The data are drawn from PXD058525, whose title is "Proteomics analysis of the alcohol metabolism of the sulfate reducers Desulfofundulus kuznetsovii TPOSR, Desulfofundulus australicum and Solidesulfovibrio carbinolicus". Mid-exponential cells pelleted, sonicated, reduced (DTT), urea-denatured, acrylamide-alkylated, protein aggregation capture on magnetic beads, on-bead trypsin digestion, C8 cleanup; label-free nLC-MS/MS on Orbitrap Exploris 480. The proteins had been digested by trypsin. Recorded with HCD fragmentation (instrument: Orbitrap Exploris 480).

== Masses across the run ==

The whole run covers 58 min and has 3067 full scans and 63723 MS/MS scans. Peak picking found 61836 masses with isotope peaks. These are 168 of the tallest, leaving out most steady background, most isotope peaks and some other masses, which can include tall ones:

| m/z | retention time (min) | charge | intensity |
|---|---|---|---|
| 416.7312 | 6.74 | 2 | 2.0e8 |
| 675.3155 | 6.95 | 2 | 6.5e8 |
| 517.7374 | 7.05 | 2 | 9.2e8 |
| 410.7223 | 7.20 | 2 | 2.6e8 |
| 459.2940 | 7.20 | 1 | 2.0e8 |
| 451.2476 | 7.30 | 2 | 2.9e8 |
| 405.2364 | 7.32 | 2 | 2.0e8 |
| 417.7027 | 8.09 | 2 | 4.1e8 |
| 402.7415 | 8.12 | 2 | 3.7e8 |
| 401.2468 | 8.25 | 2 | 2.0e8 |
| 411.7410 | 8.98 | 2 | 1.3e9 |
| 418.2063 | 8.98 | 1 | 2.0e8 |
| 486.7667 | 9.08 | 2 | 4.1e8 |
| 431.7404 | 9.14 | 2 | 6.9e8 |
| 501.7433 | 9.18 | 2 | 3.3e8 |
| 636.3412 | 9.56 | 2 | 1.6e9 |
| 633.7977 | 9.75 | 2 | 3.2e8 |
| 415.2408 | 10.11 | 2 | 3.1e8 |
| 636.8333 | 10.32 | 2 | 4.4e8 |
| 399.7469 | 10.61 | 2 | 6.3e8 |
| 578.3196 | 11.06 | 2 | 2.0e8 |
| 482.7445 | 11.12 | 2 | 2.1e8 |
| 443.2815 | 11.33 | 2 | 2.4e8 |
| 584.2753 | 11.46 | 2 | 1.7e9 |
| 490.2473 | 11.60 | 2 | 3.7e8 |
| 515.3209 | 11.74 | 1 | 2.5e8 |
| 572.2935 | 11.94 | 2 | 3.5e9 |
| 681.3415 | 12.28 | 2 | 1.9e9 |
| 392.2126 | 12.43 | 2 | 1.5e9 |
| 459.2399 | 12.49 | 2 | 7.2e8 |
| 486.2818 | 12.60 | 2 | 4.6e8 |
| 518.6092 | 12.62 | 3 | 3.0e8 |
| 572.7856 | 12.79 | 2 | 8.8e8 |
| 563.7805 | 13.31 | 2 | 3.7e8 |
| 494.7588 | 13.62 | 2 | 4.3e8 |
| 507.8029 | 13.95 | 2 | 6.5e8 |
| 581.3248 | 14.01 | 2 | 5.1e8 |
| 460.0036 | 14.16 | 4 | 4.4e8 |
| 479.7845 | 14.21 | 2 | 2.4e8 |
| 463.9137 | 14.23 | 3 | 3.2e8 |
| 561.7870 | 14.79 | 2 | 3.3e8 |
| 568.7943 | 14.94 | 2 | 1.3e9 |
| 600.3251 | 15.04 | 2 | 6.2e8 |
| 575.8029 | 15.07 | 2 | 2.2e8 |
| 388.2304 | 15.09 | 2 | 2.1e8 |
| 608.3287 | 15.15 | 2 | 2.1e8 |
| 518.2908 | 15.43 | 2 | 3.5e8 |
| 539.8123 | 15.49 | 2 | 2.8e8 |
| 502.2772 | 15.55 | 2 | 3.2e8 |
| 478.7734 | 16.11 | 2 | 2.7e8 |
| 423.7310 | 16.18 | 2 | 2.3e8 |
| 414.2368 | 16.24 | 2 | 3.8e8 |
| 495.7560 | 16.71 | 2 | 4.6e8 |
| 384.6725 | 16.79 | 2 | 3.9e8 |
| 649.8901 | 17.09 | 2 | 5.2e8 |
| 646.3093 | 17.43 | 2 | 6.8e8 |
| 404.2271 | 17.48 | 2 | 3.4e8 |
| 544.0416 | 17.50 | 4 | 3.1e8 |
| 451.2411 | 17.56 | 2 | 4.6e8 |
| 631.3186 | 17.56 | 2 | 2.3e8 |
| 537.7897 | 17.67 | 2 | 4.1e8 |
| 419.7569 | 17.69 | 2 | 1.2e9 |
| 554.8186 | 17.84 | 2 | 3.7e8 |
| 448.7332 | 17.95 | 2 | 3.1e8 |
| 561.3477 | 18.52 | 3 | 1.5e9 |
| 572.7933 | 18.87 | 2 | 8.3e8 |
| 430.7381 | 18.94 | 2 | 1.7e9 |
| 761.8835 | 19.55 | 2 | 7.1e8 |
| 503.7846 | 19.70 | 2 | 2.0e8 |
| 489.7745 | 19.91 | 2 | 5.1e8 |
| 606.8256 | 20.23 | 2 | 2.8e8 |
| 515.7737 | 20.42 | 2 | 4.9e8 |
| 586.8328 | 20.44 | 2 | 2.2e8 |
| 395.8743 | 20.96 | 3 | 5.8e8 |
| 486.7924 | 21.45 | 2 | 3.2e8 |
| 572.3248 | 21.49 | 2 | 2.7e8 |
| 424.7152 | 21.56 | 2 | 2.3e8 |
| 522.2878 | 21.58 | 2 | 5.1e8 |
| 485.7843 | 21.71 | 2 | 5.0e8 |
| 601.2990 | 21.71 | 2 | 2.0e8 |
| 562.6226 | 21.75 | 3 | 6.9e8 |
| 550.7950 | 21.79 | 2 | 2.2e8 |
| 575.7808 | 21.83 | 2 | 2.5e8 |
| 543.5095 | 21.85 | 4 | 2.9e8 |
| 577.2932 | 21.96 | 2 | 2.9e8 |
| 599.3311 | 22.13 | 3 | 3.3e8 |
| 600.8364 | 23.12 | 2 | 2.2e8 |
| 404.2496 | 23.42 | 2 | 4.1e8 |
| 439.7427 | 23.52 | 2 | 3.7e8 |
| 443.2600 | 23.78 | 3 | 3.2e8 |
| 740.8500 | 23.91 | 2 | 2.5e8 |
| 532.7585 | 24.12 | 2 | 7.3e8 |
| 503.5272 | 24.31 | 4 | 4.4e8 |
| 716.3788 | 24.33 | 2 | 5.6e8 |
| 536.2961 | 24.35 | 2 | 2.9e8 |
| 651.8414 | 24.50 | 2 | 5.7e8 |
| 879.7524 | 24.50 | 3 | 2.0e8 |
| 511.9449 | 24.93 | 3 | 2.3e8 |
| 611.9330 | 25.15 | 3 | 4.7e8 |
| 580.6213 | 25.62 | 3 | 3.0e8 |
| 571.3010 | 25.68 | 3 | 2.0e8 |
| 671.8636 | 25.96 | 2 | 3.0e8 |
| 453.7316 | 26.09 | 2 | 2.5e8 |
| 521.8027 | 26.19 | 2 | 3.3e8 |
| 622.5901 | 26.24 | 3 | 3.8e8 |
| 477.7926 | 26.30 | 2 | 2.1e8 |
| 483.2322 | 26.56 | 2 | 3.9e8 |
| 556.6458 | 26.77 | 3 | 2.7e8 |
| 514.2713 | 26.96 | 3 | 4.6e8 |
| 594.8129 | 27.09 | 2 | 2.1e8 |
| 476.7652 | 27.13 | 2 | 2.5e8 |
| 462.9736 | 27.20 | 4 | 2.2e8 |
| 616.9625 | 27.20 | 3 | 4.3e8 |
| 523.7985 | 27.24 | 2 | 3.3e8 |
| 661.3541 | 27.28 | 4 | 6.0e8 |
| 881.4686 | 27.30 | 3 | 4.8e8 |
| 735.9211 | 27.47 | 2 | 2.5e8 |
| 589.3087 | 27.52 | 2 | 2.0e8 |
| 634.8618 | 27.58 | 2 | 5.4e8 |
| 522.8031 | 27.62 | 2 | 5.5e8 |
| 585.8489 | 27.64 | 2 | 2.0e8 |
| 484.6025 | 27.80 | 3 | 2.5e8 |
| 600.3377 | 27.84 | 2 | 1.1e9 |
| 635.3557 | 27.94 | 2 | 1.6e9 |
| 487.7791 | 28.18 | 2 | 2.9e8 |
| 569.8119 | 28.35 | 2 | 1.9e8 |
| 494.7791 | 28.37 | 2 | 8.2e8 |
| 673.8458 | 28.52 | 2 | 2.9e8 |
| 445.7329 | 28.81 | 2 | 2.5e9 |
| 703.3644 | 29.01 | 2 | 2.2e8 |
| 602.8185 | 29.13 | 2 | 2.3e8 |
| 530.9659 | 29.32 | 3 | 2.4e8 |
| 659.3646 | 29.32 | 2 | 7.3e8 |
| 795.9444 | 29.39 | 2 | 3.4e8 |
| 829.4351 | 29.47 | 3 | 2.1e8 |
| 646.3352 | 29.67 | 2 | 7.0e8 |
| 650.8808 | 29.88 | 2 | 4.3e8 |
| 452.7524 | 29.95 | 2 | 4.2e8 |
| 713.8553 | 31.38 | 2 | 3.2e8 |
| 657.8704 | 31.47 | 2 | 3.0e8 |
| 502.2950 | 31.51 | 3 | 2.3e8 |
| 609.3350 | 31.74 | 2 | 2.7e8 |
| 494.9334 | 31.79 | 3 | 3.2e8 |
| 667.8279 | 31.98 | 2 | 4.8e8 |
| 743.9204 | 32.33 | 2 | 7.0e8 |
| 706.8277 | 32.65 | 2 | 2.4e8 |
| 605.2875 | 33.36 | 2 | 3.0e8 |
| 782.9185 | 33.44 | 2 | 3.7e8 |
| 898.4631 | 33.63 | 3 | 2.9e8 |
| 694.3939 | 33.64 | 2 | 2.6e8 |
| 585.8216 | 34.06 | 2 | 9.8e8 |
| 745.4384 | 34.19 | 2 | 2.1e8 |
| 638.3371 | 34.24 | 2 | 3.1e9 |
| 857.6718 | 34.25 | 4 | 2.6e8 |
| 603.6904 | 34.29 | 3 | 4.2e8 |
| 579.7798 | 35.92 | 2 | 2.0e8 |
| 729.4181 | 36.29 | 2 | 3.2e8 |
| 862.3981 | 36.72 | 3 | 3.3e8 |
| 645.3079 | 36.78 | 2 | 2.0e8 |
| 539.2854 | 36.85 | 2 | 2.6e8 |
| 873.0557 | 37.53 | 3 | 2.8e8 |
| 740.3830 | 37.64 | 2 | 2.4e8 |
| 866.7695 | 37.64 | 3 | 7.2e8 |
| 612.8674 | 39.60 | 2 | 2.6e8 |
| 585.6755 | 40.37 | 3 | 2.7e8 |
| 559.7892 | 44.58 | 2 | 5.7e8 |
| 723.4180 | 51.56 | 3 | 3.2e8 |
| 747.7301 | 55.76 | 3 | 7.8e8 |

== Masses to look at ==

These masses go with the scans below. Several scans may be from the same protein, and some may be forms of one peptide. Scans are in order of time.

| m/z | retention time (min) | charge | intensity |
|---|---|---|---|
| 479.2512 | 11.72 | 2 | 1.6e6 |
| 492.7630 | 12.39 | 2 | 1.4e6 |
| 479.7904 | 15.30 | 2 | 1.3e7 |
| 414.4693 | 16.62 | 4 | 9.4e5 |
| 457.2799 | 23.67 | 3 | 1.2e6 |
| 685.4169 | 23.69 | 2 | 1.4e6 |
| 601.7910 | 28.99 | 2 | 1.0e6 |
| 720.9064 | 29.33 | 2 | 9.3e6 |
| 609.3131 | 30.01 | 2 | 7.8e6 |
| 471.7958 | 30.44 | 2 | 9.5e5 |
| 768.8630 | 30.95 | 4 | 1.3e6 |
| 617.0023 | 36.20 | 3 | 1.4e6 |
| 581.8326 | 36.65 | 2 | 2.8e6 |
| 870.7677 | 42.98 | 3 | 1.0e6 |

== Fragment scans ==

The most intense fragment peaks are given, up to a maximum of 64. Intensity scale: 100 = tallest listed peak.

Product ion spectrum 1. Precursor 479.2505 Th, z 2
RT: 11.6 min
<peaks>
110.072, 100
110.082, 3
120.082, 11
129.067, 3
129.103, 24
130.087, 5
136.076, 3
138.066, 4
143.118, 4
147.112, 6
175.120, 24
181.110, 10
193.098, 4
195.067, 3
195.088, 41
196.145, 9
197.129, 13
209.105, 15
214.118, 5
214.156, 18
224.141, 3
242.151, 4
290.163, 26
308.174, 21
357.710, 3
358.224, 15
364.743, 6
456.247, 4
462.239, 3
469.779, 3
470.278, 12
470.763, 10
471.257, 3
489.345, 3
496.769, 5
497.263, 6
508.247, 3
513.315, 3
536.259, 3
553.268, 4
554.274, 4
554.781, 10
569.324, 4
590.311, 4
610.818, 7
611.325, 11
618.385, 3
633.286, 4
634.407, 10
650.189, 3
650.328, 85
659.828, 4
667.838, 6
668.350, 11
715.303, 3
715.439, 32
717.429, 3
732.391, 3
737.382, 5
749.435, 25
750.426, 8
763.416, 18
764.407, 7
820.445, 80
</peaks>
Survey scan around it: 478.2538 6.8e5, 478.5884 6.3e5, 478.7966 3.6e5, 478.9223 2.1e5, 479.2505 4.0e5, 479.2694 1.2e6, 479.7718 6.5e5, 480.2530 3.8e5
Call: HGLPYSQR
Match confidence: firm, 99%
Competing matches: n/a
Source protein: FAD-dependent oxidoreductase (C3Y92_03775, A0A4P6HYJ1, Solidesulfovibrio carbinolicus)
Peak annotations: 175.12 y1 +R, 553.27 y4 +YSQ, 650.33 y5 +P, 763.42 y6 +L, 820.45 y7 +G, 195.09 b2 +HG, 308.17 b3 +L, 290.16 b3-H2O, 110.07 H immonium, 136.08 Y immonium

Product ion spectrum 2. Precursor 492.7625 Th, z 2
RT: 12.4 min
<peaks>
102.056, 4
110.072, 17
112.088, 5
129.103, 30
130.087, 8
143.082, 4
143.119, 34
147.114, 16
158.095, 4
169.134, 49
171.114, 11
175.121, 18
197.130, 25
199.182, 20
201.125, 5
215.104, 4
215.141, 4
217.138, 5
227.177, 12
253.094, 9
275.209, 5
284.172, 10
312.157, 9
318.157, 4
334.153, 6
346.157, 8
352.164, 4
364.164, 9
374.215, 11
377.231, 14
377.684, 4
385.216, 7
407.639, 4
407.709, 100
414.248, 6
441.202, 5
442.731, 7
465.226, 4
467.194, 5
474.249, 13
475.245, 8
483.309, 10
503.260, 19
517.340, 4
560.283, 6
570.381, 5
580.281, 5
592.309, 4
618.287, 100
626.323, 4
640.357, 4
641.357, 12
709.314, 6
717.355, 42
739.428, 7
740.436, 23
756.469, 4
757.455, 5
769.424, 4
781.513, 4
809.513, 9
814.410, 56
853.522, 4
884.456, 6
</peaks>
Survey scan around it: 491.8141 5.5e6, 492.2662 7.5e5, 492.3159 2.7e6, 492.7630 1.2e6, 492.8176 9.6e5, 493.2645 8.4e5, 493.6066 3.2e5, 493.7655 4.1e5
Call: AVPVDEAAGR
Match confidence: firm, 99%
Competing matches: n/a
Source protein: Trehalose-binding protein (C3Y92_16365, A0A4P6I443, Solidesulfovibrio carbinolicus)
Peak annotations: 175.12 y1 +R, 374.22 y4 +AAG, 503.26 y5 +E, 618.29 y6 +D, 717.36 y7 +V, 814.41 y8 +P, 407.71 y8++, 171.11 b2 +AV, 158.10 y1-NH3, 143.12 a2, 143.08 int. AA, 169.13 int. VP-CO, 197.13 int. VP, 215.10 int. VD, 312.16 int. PVD, 441.20 int. PVDE, 102.06 E immonium, 112.09 R-NH3 immonium

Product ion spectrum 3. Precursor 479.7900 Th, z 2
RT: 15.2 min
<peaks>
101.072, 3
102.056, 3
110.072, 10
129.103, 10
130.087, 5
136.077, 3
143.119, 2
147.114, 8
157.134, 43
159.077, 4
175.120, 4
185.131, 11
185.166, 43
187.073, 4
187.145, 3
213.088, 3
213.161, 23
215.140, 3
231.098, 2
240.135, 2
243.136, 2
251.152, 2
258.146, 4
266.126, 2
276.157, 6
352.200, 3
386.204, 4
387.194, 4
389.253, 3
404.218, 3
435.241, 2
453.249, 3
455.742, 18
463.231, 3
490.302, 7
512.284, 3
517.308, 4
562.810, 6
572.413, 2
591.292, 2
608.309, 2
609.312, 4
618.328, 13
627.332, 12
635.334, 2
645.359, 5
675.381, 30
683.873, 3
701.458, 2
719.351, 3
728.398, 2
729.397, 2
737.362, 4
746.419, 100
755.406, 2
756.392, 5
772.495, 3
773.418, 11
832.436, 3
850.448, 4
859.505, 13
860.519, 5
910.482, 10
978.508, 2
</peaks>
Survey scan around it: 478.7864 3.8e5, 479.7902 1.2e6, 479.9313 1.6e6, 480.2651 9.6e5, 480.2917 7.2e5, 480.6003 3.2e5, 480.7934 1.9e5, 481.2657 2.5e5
Call: VLAGQTLTR
Match confidence: firm, 99%
Competing matches: n/a
Source protein: Trehalose-binding protein (C3Y92_16365, A0A4P6I443, Solidesulfovibrio carbinolicus)
Peak annotations: 175.12 y1 +R, 389.25 y3 +LT, 490.30 y4 +T, 675.38 y6 +GQ, 746.42 y7 +A, 859.51 y8 +L, 213.16 b2 +VL, 729.40 y7-NH3, 185.17 a2, 187.15 int. TL-CO, 215.14 int. TL, 101.07 Q immonium
Apparently also in the isolation window: ALETIHQQIQEK, 3+, precursor 479.93. Ions: 147.11 y1, 185.13 b2, 276.16 y2, 404.22 y3, 645.36 y5, 773.42 y6, 910.48 y7

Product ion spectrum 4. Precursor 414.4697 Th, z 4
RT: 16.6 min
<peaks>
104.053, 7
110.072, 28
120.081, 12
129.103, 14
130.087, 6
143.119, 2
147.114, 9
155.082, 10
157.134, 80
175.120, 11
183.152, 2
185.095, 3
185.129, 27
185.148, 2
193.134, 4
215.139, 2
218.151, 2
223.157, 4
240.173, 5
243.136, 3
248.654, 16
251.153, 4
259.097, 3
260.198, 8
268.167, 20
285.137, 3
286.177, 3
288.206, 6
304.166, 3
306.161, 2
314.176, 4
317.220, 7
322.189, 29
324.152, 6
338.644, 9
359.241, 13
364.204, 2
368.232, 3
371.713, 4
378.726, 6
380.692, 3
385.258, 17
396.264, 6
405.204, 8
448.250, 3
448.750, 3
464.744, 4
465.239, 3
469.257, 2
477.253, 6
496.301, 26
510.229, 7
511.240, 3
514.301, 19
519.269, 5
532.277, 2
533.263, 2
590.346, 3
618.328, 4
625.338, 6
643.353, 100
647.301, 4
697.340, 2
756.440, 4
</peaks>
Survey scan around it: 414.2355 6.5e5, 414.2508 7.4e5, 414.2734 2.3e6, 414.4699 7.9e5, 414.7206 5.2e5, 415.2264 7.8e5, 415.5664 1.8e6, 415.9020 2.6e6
Call: HLGSDHLPAHIGAMAK
Match confidence: firm, 99%
Competing matches: n/a
Source protein: FAD-dependent oxidoreductase (C3Y92_03775, A0A4P6HYJ1, Solidesulfovibrio carbinolicus)
Peak annotations: 147.11 y1 +K, 218.15 y2 +A, 477.25 y5 +GAM, 590.35 y6 +I, 364.20 y7++ +H, 243.14 y7+++, 448.25 y9++ +PA, 251.15 b2 +HL, 510.23 b5 +GSD, 647.30 b6 +H, 324.15 b6++, 380.69 b7++ +L, 464.74 b9++ +PA, 533.26 b10++ +H, 618.33 b12++ +IG, 129.10 y1-H2O, 130.09 y1-NH3, 223.16 a2, 104.05 M immonium, 110.07 H immonium, 448.75 y9++ iso1

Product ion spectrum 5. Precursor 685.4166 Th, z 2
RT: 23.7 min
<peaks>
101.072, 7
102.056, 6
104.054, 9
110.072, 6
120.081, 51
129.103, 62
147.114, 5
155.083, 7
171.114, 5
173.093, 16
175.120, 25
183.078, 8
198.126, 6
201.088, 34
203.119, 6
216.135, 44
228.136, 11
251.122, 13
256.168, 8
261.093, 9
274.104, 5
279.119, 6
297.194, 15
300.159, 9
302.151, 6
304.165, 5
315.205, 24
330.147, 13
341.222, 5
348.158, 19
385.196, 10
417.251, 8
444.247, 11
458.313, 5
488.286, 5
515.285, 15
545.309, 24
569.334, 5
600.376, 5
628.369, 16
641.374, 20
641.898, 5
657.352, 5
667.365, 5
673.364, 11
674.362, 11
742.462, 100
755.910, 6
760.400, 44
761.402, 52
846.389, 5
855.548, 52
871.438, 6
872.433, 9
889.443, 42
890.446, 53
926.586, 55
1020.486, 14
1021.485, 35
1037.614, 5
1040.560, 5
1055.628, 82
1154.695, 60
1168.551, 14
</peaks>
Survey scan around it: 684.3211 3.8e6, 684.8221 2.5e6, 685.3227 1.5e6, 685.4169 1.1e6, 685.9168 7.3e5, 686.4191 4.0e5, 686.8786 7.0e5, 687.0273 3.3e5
Call: SKVEALGGAVIAVR
Match confidence: firm, 99%
Competing matches: n/a
Source protein: Trehalose-binding protein (C3Y92_16365, A0A4P6I443, Solidesulfovibrio carbinolicus)
Peak annotations: 175.12 y1 +R, 458.31 y4 +IAV, 742.46 y8, 855.55 y9 +L, 926.59 y10 +A, 1055.63 y11 +E, 1154.70 y12 +V, 641.90 y13++ +K, 216.14 b2 +SK, 315.21 b3 +V, 444.25 b4 +E, 515.29 b5 +A, 628.37 b6 +L, 1037.61 y11-H2O, 569.33 y12-NH3++, 198.13 b2-H2O, 297.19 b3-H2O, 600.38 a6, 171.11 int. LG, 228.14 int. LGG, 300.16 int. VEA, 341.22 int. GAVI, 102.06 E immonium
Apparently also in the isolation window: EAFMESQGALER, 2+, precursor 684.32. Ions: 201.09 b2, 304.17 y2, 348.16 b3, 417.25 y3, 488.29 y4, 545.31 y5, 673.36 y6, 760.40 y7, 889.44 y8, 1020.49 y9

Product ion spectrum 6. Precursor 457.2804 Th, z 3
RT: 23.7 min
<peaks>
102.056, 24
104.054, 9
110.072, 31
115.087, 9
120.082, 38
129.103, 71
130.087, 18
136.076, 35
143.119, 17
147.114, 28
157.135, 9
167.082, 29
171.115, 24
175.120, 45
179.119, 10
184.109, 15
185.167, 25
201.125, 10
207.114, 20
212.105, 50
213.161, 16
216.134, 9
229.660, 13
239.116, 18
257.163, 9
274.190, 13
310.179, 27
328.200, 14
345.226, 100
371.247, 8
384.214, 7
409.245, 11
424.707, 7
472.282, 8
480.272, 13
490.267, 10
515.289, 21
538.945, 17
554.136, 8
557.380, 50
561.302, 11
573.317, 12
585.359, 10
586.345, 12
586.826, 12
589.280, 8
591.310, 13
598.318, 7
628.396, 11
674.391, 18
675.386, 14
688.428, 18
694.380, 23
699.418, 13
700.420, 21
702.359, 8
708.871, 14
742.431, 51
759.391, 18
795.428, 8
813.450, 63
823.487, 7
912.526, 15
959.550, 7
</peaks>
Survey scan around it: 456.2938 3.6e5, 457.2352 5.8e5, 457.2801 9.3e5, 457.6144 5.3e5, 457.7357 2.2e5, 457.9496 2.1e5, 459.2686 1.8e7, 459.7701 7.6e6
The same neutral mass as scan 5, in a different charge state and at about the same time. Shared peaks include scan 5's b2, b5 and y1.
Call: SKVEALGGAVIAVR
Match confidence: firm, 98%
Competing matches: n/a
Source protein: Trehalose-binding protein (C3Y92_16365, A0A4P6I443, Solidesulfovibrio carbinolicus)
Peak annotations: 175.12 y1 +R, 274.19 y2 +V, 345.23 y3 +A, 229.66 y4++ +I, 557.38 y5 +V, 216.13 b2 +SK, 515.29 b5 +VEA, 813.45 b9, 912.53 b10 +V, 257.16 y2-NH3, 328.20 y3-NH3, 795.43 b9-H2O, 102.06 E immonium

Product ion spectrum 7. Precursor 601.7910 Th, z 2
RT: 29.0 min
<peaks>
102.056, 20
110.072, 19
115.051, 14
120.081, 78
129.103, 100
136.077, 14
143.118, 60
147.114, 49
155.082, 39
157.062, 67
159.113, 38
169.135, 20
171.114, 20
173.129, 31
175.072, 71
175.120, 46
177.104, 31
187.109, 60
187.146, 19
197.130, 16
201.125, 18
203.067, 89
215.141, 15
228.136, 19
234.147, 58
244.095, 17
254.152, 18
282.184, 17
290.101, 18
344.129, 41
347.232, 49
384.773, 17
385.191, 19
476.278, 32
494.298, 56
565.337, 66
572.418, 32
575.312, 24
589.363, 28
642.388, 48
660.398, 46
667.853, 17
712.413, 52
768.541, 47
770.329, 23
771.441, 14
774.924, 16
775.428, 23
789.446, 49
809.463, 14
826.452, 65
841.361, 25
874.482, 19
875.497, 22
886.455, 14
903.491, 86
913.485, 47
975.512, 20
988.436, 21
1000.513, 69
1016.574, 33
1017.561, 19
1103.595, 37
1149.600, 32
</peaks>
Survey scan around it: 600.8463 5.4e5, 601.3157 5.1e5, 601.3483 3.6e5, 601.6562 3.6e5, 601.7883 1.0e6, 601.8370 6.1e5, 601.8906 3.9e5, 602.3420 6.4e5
Call: SDSSNFAFLSK
Match confidence: firm, 99%
Competing matches: n/a
Source protein: FAD-dependent oxidoreductase (C3Y92_03775, A0A4P6HYJ1, Solidesulfovibrio carbinolicus)
Peak annotations: 147.11 y1 +K, 234.15 y2 +S, 347.23 y3 +L, 494.30 y4 +F, 565.34 y5 +A, 712.41 y6 +F, 826.45 y7 +N, 913.49 y8 +S, 1000.51 y9 +S, 203.07 b2 +SD, 290.10 b3 +S, 129.10 y1-H2O, 175.07 a2, 120.08 F immonium
Apparently also in the isolation window: VSLNEAIELSK, 2+, precursor 601.84. Ions: 187.11 b2, 476.28 y4, 589.36 y5, 660.40 y6, 789.45 y7, 903.49 y8, 1016.57 y9, 1103.60 y10

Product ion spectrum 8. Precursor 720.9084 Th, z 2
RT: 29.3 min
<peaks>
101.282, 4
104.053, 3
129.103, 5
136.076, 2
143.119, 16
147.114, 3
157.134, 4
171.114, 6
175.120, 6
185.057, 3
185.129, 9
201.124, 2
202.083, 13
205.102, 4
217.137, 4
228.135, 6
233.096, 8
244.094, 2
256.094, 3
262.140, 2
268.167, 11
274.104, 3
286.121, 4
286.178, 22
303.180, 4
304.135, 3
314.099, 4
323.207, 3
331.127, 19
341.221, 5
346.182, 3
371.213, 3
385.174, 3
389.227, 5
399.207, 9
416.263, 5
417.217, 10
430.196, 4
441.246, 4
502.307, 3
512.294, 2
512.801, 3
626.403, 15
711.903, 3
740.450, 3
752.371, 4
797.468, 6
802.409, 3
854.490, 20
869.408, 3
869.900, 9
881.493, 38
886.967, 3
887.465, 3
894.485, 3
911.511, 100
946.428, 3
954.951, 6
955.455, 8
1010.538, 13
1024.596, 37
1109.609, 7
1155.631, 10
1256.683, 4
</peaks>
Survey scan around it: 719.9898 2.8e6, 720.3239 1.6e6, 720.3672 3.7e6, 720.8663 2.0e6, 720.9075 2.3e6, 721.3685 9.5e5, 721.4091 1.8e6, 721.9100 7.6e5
Call: LATMIGGGNPILQR
Match confidence: firm, 99%
Competing matches: n/a
Source protein: FAD-dependent oxidoreductase (C3Y92_03775, A0A4P6HYJ1, Solidesulfovibrio carbinolicus)
Peak annotations: 175.12 y1 +R, 303.18 y2 +Q, 416.26 y3 +L, 626.40 y5 +PI, 740.45 y6 +N, 797.47 y7 +G, 854.49 y8 +G, 911.51 y9 +G, 1024.60 y10 +I, 512.80 y10++, 1155.63 y11 +M, 1256.68 y12 +T, 185.13 b2 +LA, 286.18 b3 +T, 417.22 b4 +M, 894.49 y9-NH3, 268.17 b3-H2O, 399.21 b4-H2O, 512.29 b5-H2O, 157.13 a2, 389.23 a4, 711.90 prec-H2O++, 143.12 int. IG-CO, 171.11 int. IG, 205.10 int. TM-CO, 228.14 int. IGG, 233.10 int. TM, 304.14 int. ATM, 346.18 int. TMI, 104.05 M immonium
Apparently also in the isolation window: SNEVEPGYLYIR, 2+, precursor 720.37. Ions: 202.08 b2, 331.13 b3, 430.20 b4, 881.49 y7, 1010.54 y8, 1109.61 y9

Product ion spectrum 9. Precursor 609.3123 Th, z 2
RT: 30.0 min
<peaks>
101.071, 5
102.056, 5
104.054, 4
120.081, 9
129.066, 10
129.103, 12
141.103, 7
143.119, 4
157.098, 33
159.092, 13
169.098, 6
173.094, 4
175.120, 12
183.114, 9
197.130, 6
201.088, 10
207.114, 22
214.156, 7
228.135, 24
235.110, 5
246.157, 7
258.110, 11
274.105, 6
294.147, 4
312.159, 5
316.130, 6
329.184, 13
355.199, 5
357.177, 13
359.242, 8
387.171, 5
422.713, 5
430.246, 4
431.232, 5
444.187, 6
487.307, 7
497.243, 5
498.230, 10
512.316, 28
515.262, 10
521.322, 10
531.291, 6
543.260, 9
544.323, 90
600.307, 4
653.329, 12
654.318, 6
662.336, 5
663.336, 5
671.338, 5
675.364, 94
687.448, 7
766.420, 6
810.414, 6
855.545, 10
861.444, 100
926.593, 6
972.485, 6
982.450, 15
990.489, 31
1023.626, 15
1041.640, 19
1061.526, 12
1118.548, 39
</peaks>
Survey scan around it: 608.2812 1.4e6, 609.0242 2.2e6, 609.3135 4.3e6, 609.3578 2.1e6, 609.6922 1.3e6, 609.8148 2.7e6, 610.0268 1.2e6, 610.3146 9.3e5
Call: VGAEWMGQLAR
Match confidence: firm, 99%
Competing matches: n/a
Source protein: FAD-dependent oxidoreductase (C3Y92_03775, A0A4P6HYJ1, Solidesulfovibrio carbinolicus)
Peak annotations: 175.12 y1 +R, 246.16 y2 +A, 359.24 y3 +L, 487.31 y4 +Q, 544.32 y5 +G, 675.36 y6 +M, 861.44 y7 +W, 990.49 y8 +E, 1061.53 y9 +A, 1118.55 y10 +G, 157.10 b2 +VG, 228.14 b3 +A, 357.18 b4 +E, 543.26 b5 +W, 422.71 y7-NH3++, 972.49 y8-H2O, 129.10 a2, 329.18 a4, 515.26 a5, 600.31 prec-H2O++, 129.07 int. GA, 173.09 int. AE-CO, 201.09 int. AE, 258.11 int. GAE, 316.13 int. EW, 387.17 int. AEW, 444.19 int. GAEW, 101.07 Q immonium, 102.06 E immonium, 104.05 M immonium, 159.09 W immonium

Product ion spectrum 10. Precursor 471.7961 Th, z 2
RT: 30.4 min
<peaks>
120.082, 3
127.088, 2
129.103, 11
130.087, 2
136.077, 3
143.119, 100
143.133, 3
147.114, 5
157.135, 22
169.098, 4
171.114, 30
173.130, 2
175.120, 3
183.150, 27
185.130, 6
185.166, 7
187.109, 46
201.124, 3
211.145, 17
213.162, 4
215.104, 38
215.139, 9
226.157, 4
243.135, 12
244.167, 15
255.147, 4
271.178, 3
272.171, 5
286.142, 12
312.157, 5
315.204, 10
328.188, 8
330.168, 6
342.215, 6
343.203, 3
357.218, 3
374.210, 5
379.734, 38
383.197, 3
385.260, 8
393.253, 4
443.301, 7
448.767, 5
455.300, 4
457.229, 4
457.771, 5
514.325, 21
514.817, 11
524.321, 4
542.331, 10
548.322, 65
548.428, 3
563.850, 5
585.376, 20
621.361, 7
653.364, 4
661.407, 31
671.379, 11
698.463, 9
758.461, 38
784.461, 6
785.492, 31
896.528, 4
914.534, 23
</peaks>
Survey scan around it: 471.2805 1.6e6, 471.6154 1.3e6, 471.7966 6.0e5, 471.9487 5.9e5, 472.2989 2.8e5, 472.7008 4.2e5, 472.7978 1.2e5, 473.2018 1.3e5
Call: AIPLYLPR
Match confidence: firm, 99%
Competing matches: n/a
Source protein: Trehalose-binding protein (C3Y92_16365, A0A4P6I443, Solidesulfovibrio carbinolicus)
Peak annotations: 175.12 y1 +R, 272.17 y2 +P, 385.26 y3 +L, 548.32 y4 +Y, 661.41 y5 +L, 758.46 y6 +P, 379.73 y6++, 185.13 b2 +AI, 255.15 y2-NH3, 157.14 a2, 374.21 int. PLY, 136.08 Y immonium
Apparently also in the isolation window: AVDVLESLAAKAPK, 3+, precursor 471.28. Ions: 147.11 y1, 171.11 b2, 244.17 y2, 286.14 b3, 315.20 y3, 443.30 y4, 585.38 y6, 698.46 y7, 785.49 y8, 914.53 y9

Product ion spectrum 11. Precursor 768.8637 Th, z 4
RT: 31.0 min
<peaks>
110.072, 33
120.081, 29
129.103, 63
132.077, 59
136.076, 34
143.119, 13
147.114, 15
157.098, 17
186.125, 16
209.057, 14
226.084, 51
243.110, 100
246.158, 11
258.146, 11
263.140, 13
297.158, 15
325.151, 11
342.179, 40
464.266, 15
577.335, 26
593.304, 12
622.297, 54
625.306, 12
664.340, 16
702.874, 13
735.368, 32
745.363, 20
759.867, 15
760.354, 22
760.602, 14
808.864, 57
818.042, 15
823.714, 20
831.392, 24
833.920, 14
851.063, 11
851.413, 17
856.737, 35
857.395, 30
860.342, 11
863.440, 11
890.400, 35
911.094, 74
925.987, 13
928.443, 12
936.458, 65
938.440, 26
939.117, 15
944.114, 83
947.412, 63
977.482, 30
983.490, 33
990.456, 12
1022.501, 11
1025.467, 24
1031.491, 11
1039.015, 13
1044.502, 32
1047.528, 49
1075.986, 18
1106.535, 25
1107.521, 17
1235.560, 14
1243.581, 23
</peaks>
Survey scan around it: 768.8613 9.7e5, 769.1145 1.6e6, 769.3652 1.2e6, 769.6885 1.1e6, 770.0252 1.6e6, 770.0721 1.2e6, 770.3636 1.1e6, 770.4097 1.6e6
Call: NQVYVEDHSEPLGDFVHENQAAEAFAR
Match confidence: firm, 99%
Competing matches: n/a
Source protein: Trehalose-binding protein (C3Y92_16365, A0A4P6I443, Solidesulfovibrio carbinolicus)
Peak annotations: 246.16 y2 +AR, 464.27 y4 +AF, 593.30 y5 +E, 297.16 y5++, 664.34 y6 +A, 735.37 y7 +A, 863.44 y8 +Q, 977.48 y9 +N, 1106.54 y10 +E, 1243.58 y11 +H, 622.30 y11++, 745.36 y13++ +FV, 831.39 y15++ +GD, 936.46 y17++ +PL, 1044.50 y19++ +SE, 823.71 y22+++ +EDH, 856.74 y23+++ +V, 911.09 y24+++ +Y, 944.11 y25+++ +V, 243.11 b2 +NQ, 342.18 b3 +V, 226.08 b2-NH3, 325.15 b3-NH3, 857.40 b15-NH3++, 263.14 int. VY, 110.07 H immonium, 120.08 F immonium, 136.08 Y immonium

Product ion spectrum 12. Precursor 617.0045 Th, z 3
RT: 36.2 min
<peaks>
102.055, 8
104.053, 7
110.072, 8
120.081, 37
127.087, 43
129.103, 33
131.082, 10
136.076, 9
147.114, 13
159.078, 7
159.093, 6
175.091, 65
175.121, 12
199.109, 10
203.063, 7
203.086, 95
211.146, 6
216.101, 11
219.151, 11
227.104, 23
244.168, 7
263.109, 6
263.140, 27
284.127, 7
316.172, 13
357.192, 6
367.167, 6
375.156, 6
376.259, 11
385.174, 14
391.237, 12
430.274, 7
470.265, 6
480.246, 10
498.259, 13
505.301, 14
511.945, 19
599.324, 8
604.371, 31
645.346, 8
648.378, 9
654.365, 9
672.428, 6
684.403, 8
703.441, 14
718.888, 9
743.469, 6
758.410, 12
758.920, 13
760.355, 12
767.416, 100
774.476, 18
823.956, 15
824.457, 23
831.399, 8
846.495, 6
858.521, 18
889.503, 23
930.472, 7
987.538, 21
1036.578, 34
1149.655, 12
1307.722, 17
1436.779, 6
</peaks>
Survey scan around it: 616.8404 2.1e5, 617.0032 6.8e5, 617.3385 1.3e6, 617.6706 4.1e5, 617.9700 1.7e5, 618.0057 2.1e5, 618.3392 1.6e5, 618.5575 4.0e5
Call: AMLPEGTLFDAVVETKK
Match confidence: firm, 99%
Competing matches: n/a
Source protein: Trehalose-binding protein (C3Y92_16365, A0A4P6I443, Solidesulfovibrio carbinolicus)
Peak annotations: 147.11 y1 +K, 376.26 y3 +TK, 505.30 y4 +E, 604.37 y5 +V, 703.44 y6 +V, 774.48 y7 +A, 889.50 y8 +D, 1036.58 y9 +F, 1149.66 y10 +L, 1307.72 y12 +GT, 654.37 y12++, 1436.78 y13 +E, 718.89 y13++, 767.42 y14++ +P, 511.95 y14+++, 823.96 y15++ +L, 203.09 b2 +AM, 316.17 b3 +L, 129.10 y1-H2O, 758.41 y14-H2O++, 175.09 a2, 131.08 int. GT-CO, 159.08 int. GT, 199.11 int. PE-CO, 211.15 int. LP, 227.10 int. PE, 284.13 int. PEG, 385.17 int. PEGT, 498.26 int. PEGTL, 102.06 E immonium, 104.05 M immonium, 120.08 F immonium, 824.46 y15++ iso1

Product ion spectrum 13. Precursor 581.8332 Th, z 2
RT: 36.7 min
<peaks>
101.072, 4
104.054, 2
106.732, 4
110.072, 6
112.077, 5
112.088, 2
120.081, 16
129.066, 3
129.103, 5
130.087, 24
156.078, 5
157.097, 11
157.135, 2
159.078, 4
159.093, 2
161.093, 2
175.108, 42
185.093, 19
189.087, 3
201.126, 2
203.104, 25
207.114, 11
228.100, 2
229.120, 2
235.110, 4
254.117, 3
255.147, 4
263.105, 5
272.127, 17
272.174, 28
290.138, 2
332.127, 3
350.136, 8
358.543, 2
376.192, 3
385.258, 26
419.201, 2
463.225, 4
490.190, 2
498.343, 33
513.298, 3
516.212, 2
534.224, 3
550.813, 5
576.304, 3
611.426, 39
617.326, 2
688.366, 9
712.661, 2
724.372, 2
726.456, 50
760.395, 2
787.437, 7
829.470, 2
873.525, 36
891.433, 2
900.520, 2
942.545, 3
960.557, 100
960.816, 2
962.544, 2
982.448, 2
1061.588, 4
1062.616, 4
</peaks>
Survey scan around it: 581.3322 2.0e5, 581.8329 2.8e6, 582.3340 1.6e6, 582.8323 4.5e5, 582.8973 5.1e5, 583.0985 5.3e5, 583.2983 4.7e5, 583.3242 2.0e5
Call: TTSFDLLLPR
Match confidence: firm, 99%
Competing matches: n/a
Source protein: Trehalose-binding protein (C3Y92_16365, A0A4P6I443, Solidesulfovibrio carbinolicus)
Peak annotations: 272.17 y2 +PR, 385.26 y3 +L, 498.34 y4 +L, 611.43 y5 +L, 726.46 y6 +D, 873.53 y7 +F, 960.56 y8 +S, 203.10 b2 +TT, 290.14 b3 +S, 255.15 y2-NH3, 942.55 y8-H2O, 185.09 b2-H2O, 272.13 b3-H2O, 534.22 b5-H2O, 760.40 b7-H2O, 175.11 a2, 161.09 int. TS-CO, 189.09 int. TS, 201.13 int. DL-CO, 207.11 int. SF-CO, 229.12 int. DL, 235.11 int. SF, 332.13 int. SFD-H2O, 350.14 int. SFD, 463.23 int. SFDL, 112.09 R-NH3 immonium, 120.08 F immonium
Apparently also in the isolation window: FDIVAEVVDR, 2+, precursor 581.81. Ions: 263.11 b2, 376.19 b3, 617.33 y5, 688.37 y6, 787.44 y7, 900.52 y8

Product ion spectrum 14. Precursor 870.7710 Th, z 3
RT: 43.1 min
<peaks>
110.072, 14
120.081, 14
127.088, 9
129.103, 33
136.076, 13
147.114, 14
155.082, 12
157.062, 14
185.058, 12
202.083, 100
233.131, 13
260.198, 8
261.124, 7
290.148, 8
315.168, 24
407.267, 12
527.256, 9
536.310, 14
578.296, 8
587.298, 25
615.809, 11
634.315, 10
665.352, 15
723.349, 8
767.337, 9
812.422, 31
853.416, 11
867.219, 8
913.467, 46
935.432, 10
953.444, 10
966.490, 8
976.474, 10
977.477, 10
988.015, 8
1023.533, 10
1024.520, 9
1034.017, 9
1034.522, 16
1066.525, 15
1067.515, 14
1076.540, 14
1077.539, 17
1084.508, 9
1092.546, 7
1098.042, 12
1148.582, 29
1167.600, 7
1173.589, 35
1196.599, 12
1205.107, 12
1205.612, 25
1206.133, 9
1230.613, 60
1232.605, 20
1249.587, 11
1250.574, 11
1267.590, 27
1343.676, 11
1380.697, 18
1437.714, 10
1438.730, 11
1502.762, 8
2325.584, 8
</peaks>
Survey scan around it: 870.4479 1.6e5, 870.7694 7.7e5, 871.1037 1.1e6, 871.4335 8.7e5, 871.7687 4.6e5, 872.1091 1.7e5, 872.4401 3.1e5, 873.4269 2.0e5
Call: SNLTELQAHDSAIGPYTFEEFLK
Match confidence: firm, 99%
Competing matches: n/a
Source protein: Trehalose-binding protein (C3Y92_16365, A0A4P6I443, Solidesulfovibrio carbinolicus)
Peak annotations: 147.11 y1 +K, 260.20 y2 +L, 407.27 y3 +F, 536.31 y4 +E, 665.35 y5 +E, 812.42 y6 +F, 913.47 y7 +T, 1076.54 y8 +Y, 1173.59 y9 +P, 587.30 y9++, 1230.61 y10 +G, 615.81 y10++, 1343.68 y11 +I, 1098.04 y19++, 1148.58 y20++ +T, 1205.11 y21++ +L, 202.08 b2 +SN, 315.17 b3 +L, 1267.59 b12, 1380.70 b13 +I, 1437.71 b14 +G, 1232.61 b22++, 129.10 y1-H2O, 578.30 y9-H2O++, 1024.52 y18-H2O++, 1196.60 y21-NH3++, 185.06 b2-NH3, 527.26 b5-H2O, 977.48 b9-NH3, 1249.59 b12-H2O, 1250.57 b12-NH3, 127.09 int. GP-CO, 155.08 int. GP, 233.13 int. PY-CO, 261.12 int. PY, 110.07 H immonium, 120.08 F immonium, 136.08 Y immonium, 1077.54 y8 iso1, 1205.61 y21++ iso1

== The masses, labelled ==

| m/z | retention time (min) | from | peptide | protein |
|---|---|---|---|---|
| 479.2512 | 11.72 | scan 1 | HGLPYSQR | FAD-dependent oxidoreductase (A0A4P6HYJ1) |
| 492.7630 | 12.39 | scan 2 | AVPVDEAAGR | Trehalose-binding protein (A0A4P6I443) |
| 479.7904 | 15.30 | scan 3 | VLAGQTLTR | Trehalose-binding protein (A0A4P6I443) |
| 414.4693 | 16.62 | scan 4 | HLGSDHLPAHIGAMAK | FAD-dependent oxidoreductase (A0A4P6HYJ1) |
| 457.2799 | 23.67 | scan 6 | SKVEALGGAVIAVR | Trehalose-binding protein (A0A4P6I443) |
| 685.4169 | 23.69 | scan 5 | SKVEALGGAVIAVR | Trehalose-binding protein (A0A4P6I443) |
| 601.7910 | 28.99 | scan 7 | SDSSNFAFLSK | FAD-dependent oxidoreductase (A0A4P6HYJ1) |
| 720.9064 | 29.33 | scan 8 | LATMIGGGNPILQR | FAD-dependent oxidoreductase (A0A4P6HYJ1) |
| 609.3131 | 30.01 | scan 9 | VGAEWMGQLAR | FAD-dependent oxidoreductase (A0A4P6HYJ1) |
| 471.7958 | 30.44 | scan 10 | AIPLYLPR | Trehalose-binding protein (A0A4P6I443) |
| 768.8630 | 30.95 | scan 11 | NQVYVEDHSEPLGDFVHENQAAEAFAR | Trehalose-binding protein (A0A4P6I443) |
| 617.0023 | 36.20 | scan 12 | AMLPEGTLFDAVVETKK | Trehalose-binding protein (A0A4P6I443) |
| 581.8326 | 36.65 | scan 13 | TTSFDLLLPR | Trehalose-binding protein (A0A4P6I443) |
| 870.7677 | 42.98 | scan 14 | SNLTELQAHDSAIGPYTFEEFLK | Trehalose-binding protein (A0A4P6I443) |

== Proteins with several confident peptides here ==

- Scans 1, 4, 7, 8 and 9: 5 peptides of FAD-dependent oxidoreductase (C3Y92_03775, A0A4P6HYJ1, Solidesulfovibrio carbinolicus). These scans cover residues 149-164, 211-221, 223-230, 300-310 and 330-343 of its 466 residues.
- Scans 2, 3, 5, 6, 10, 11, 12, 13 and 14: 8 peptides of Trehalose-binding protein (C3Y92_16365, A0A4P6I443, Solidesulfovibrio carbinolicus). These scans cover residues 2-24, 49-65, 208-217, 256-282, 348-355, 405-418 and 502-520 of its 547 residues.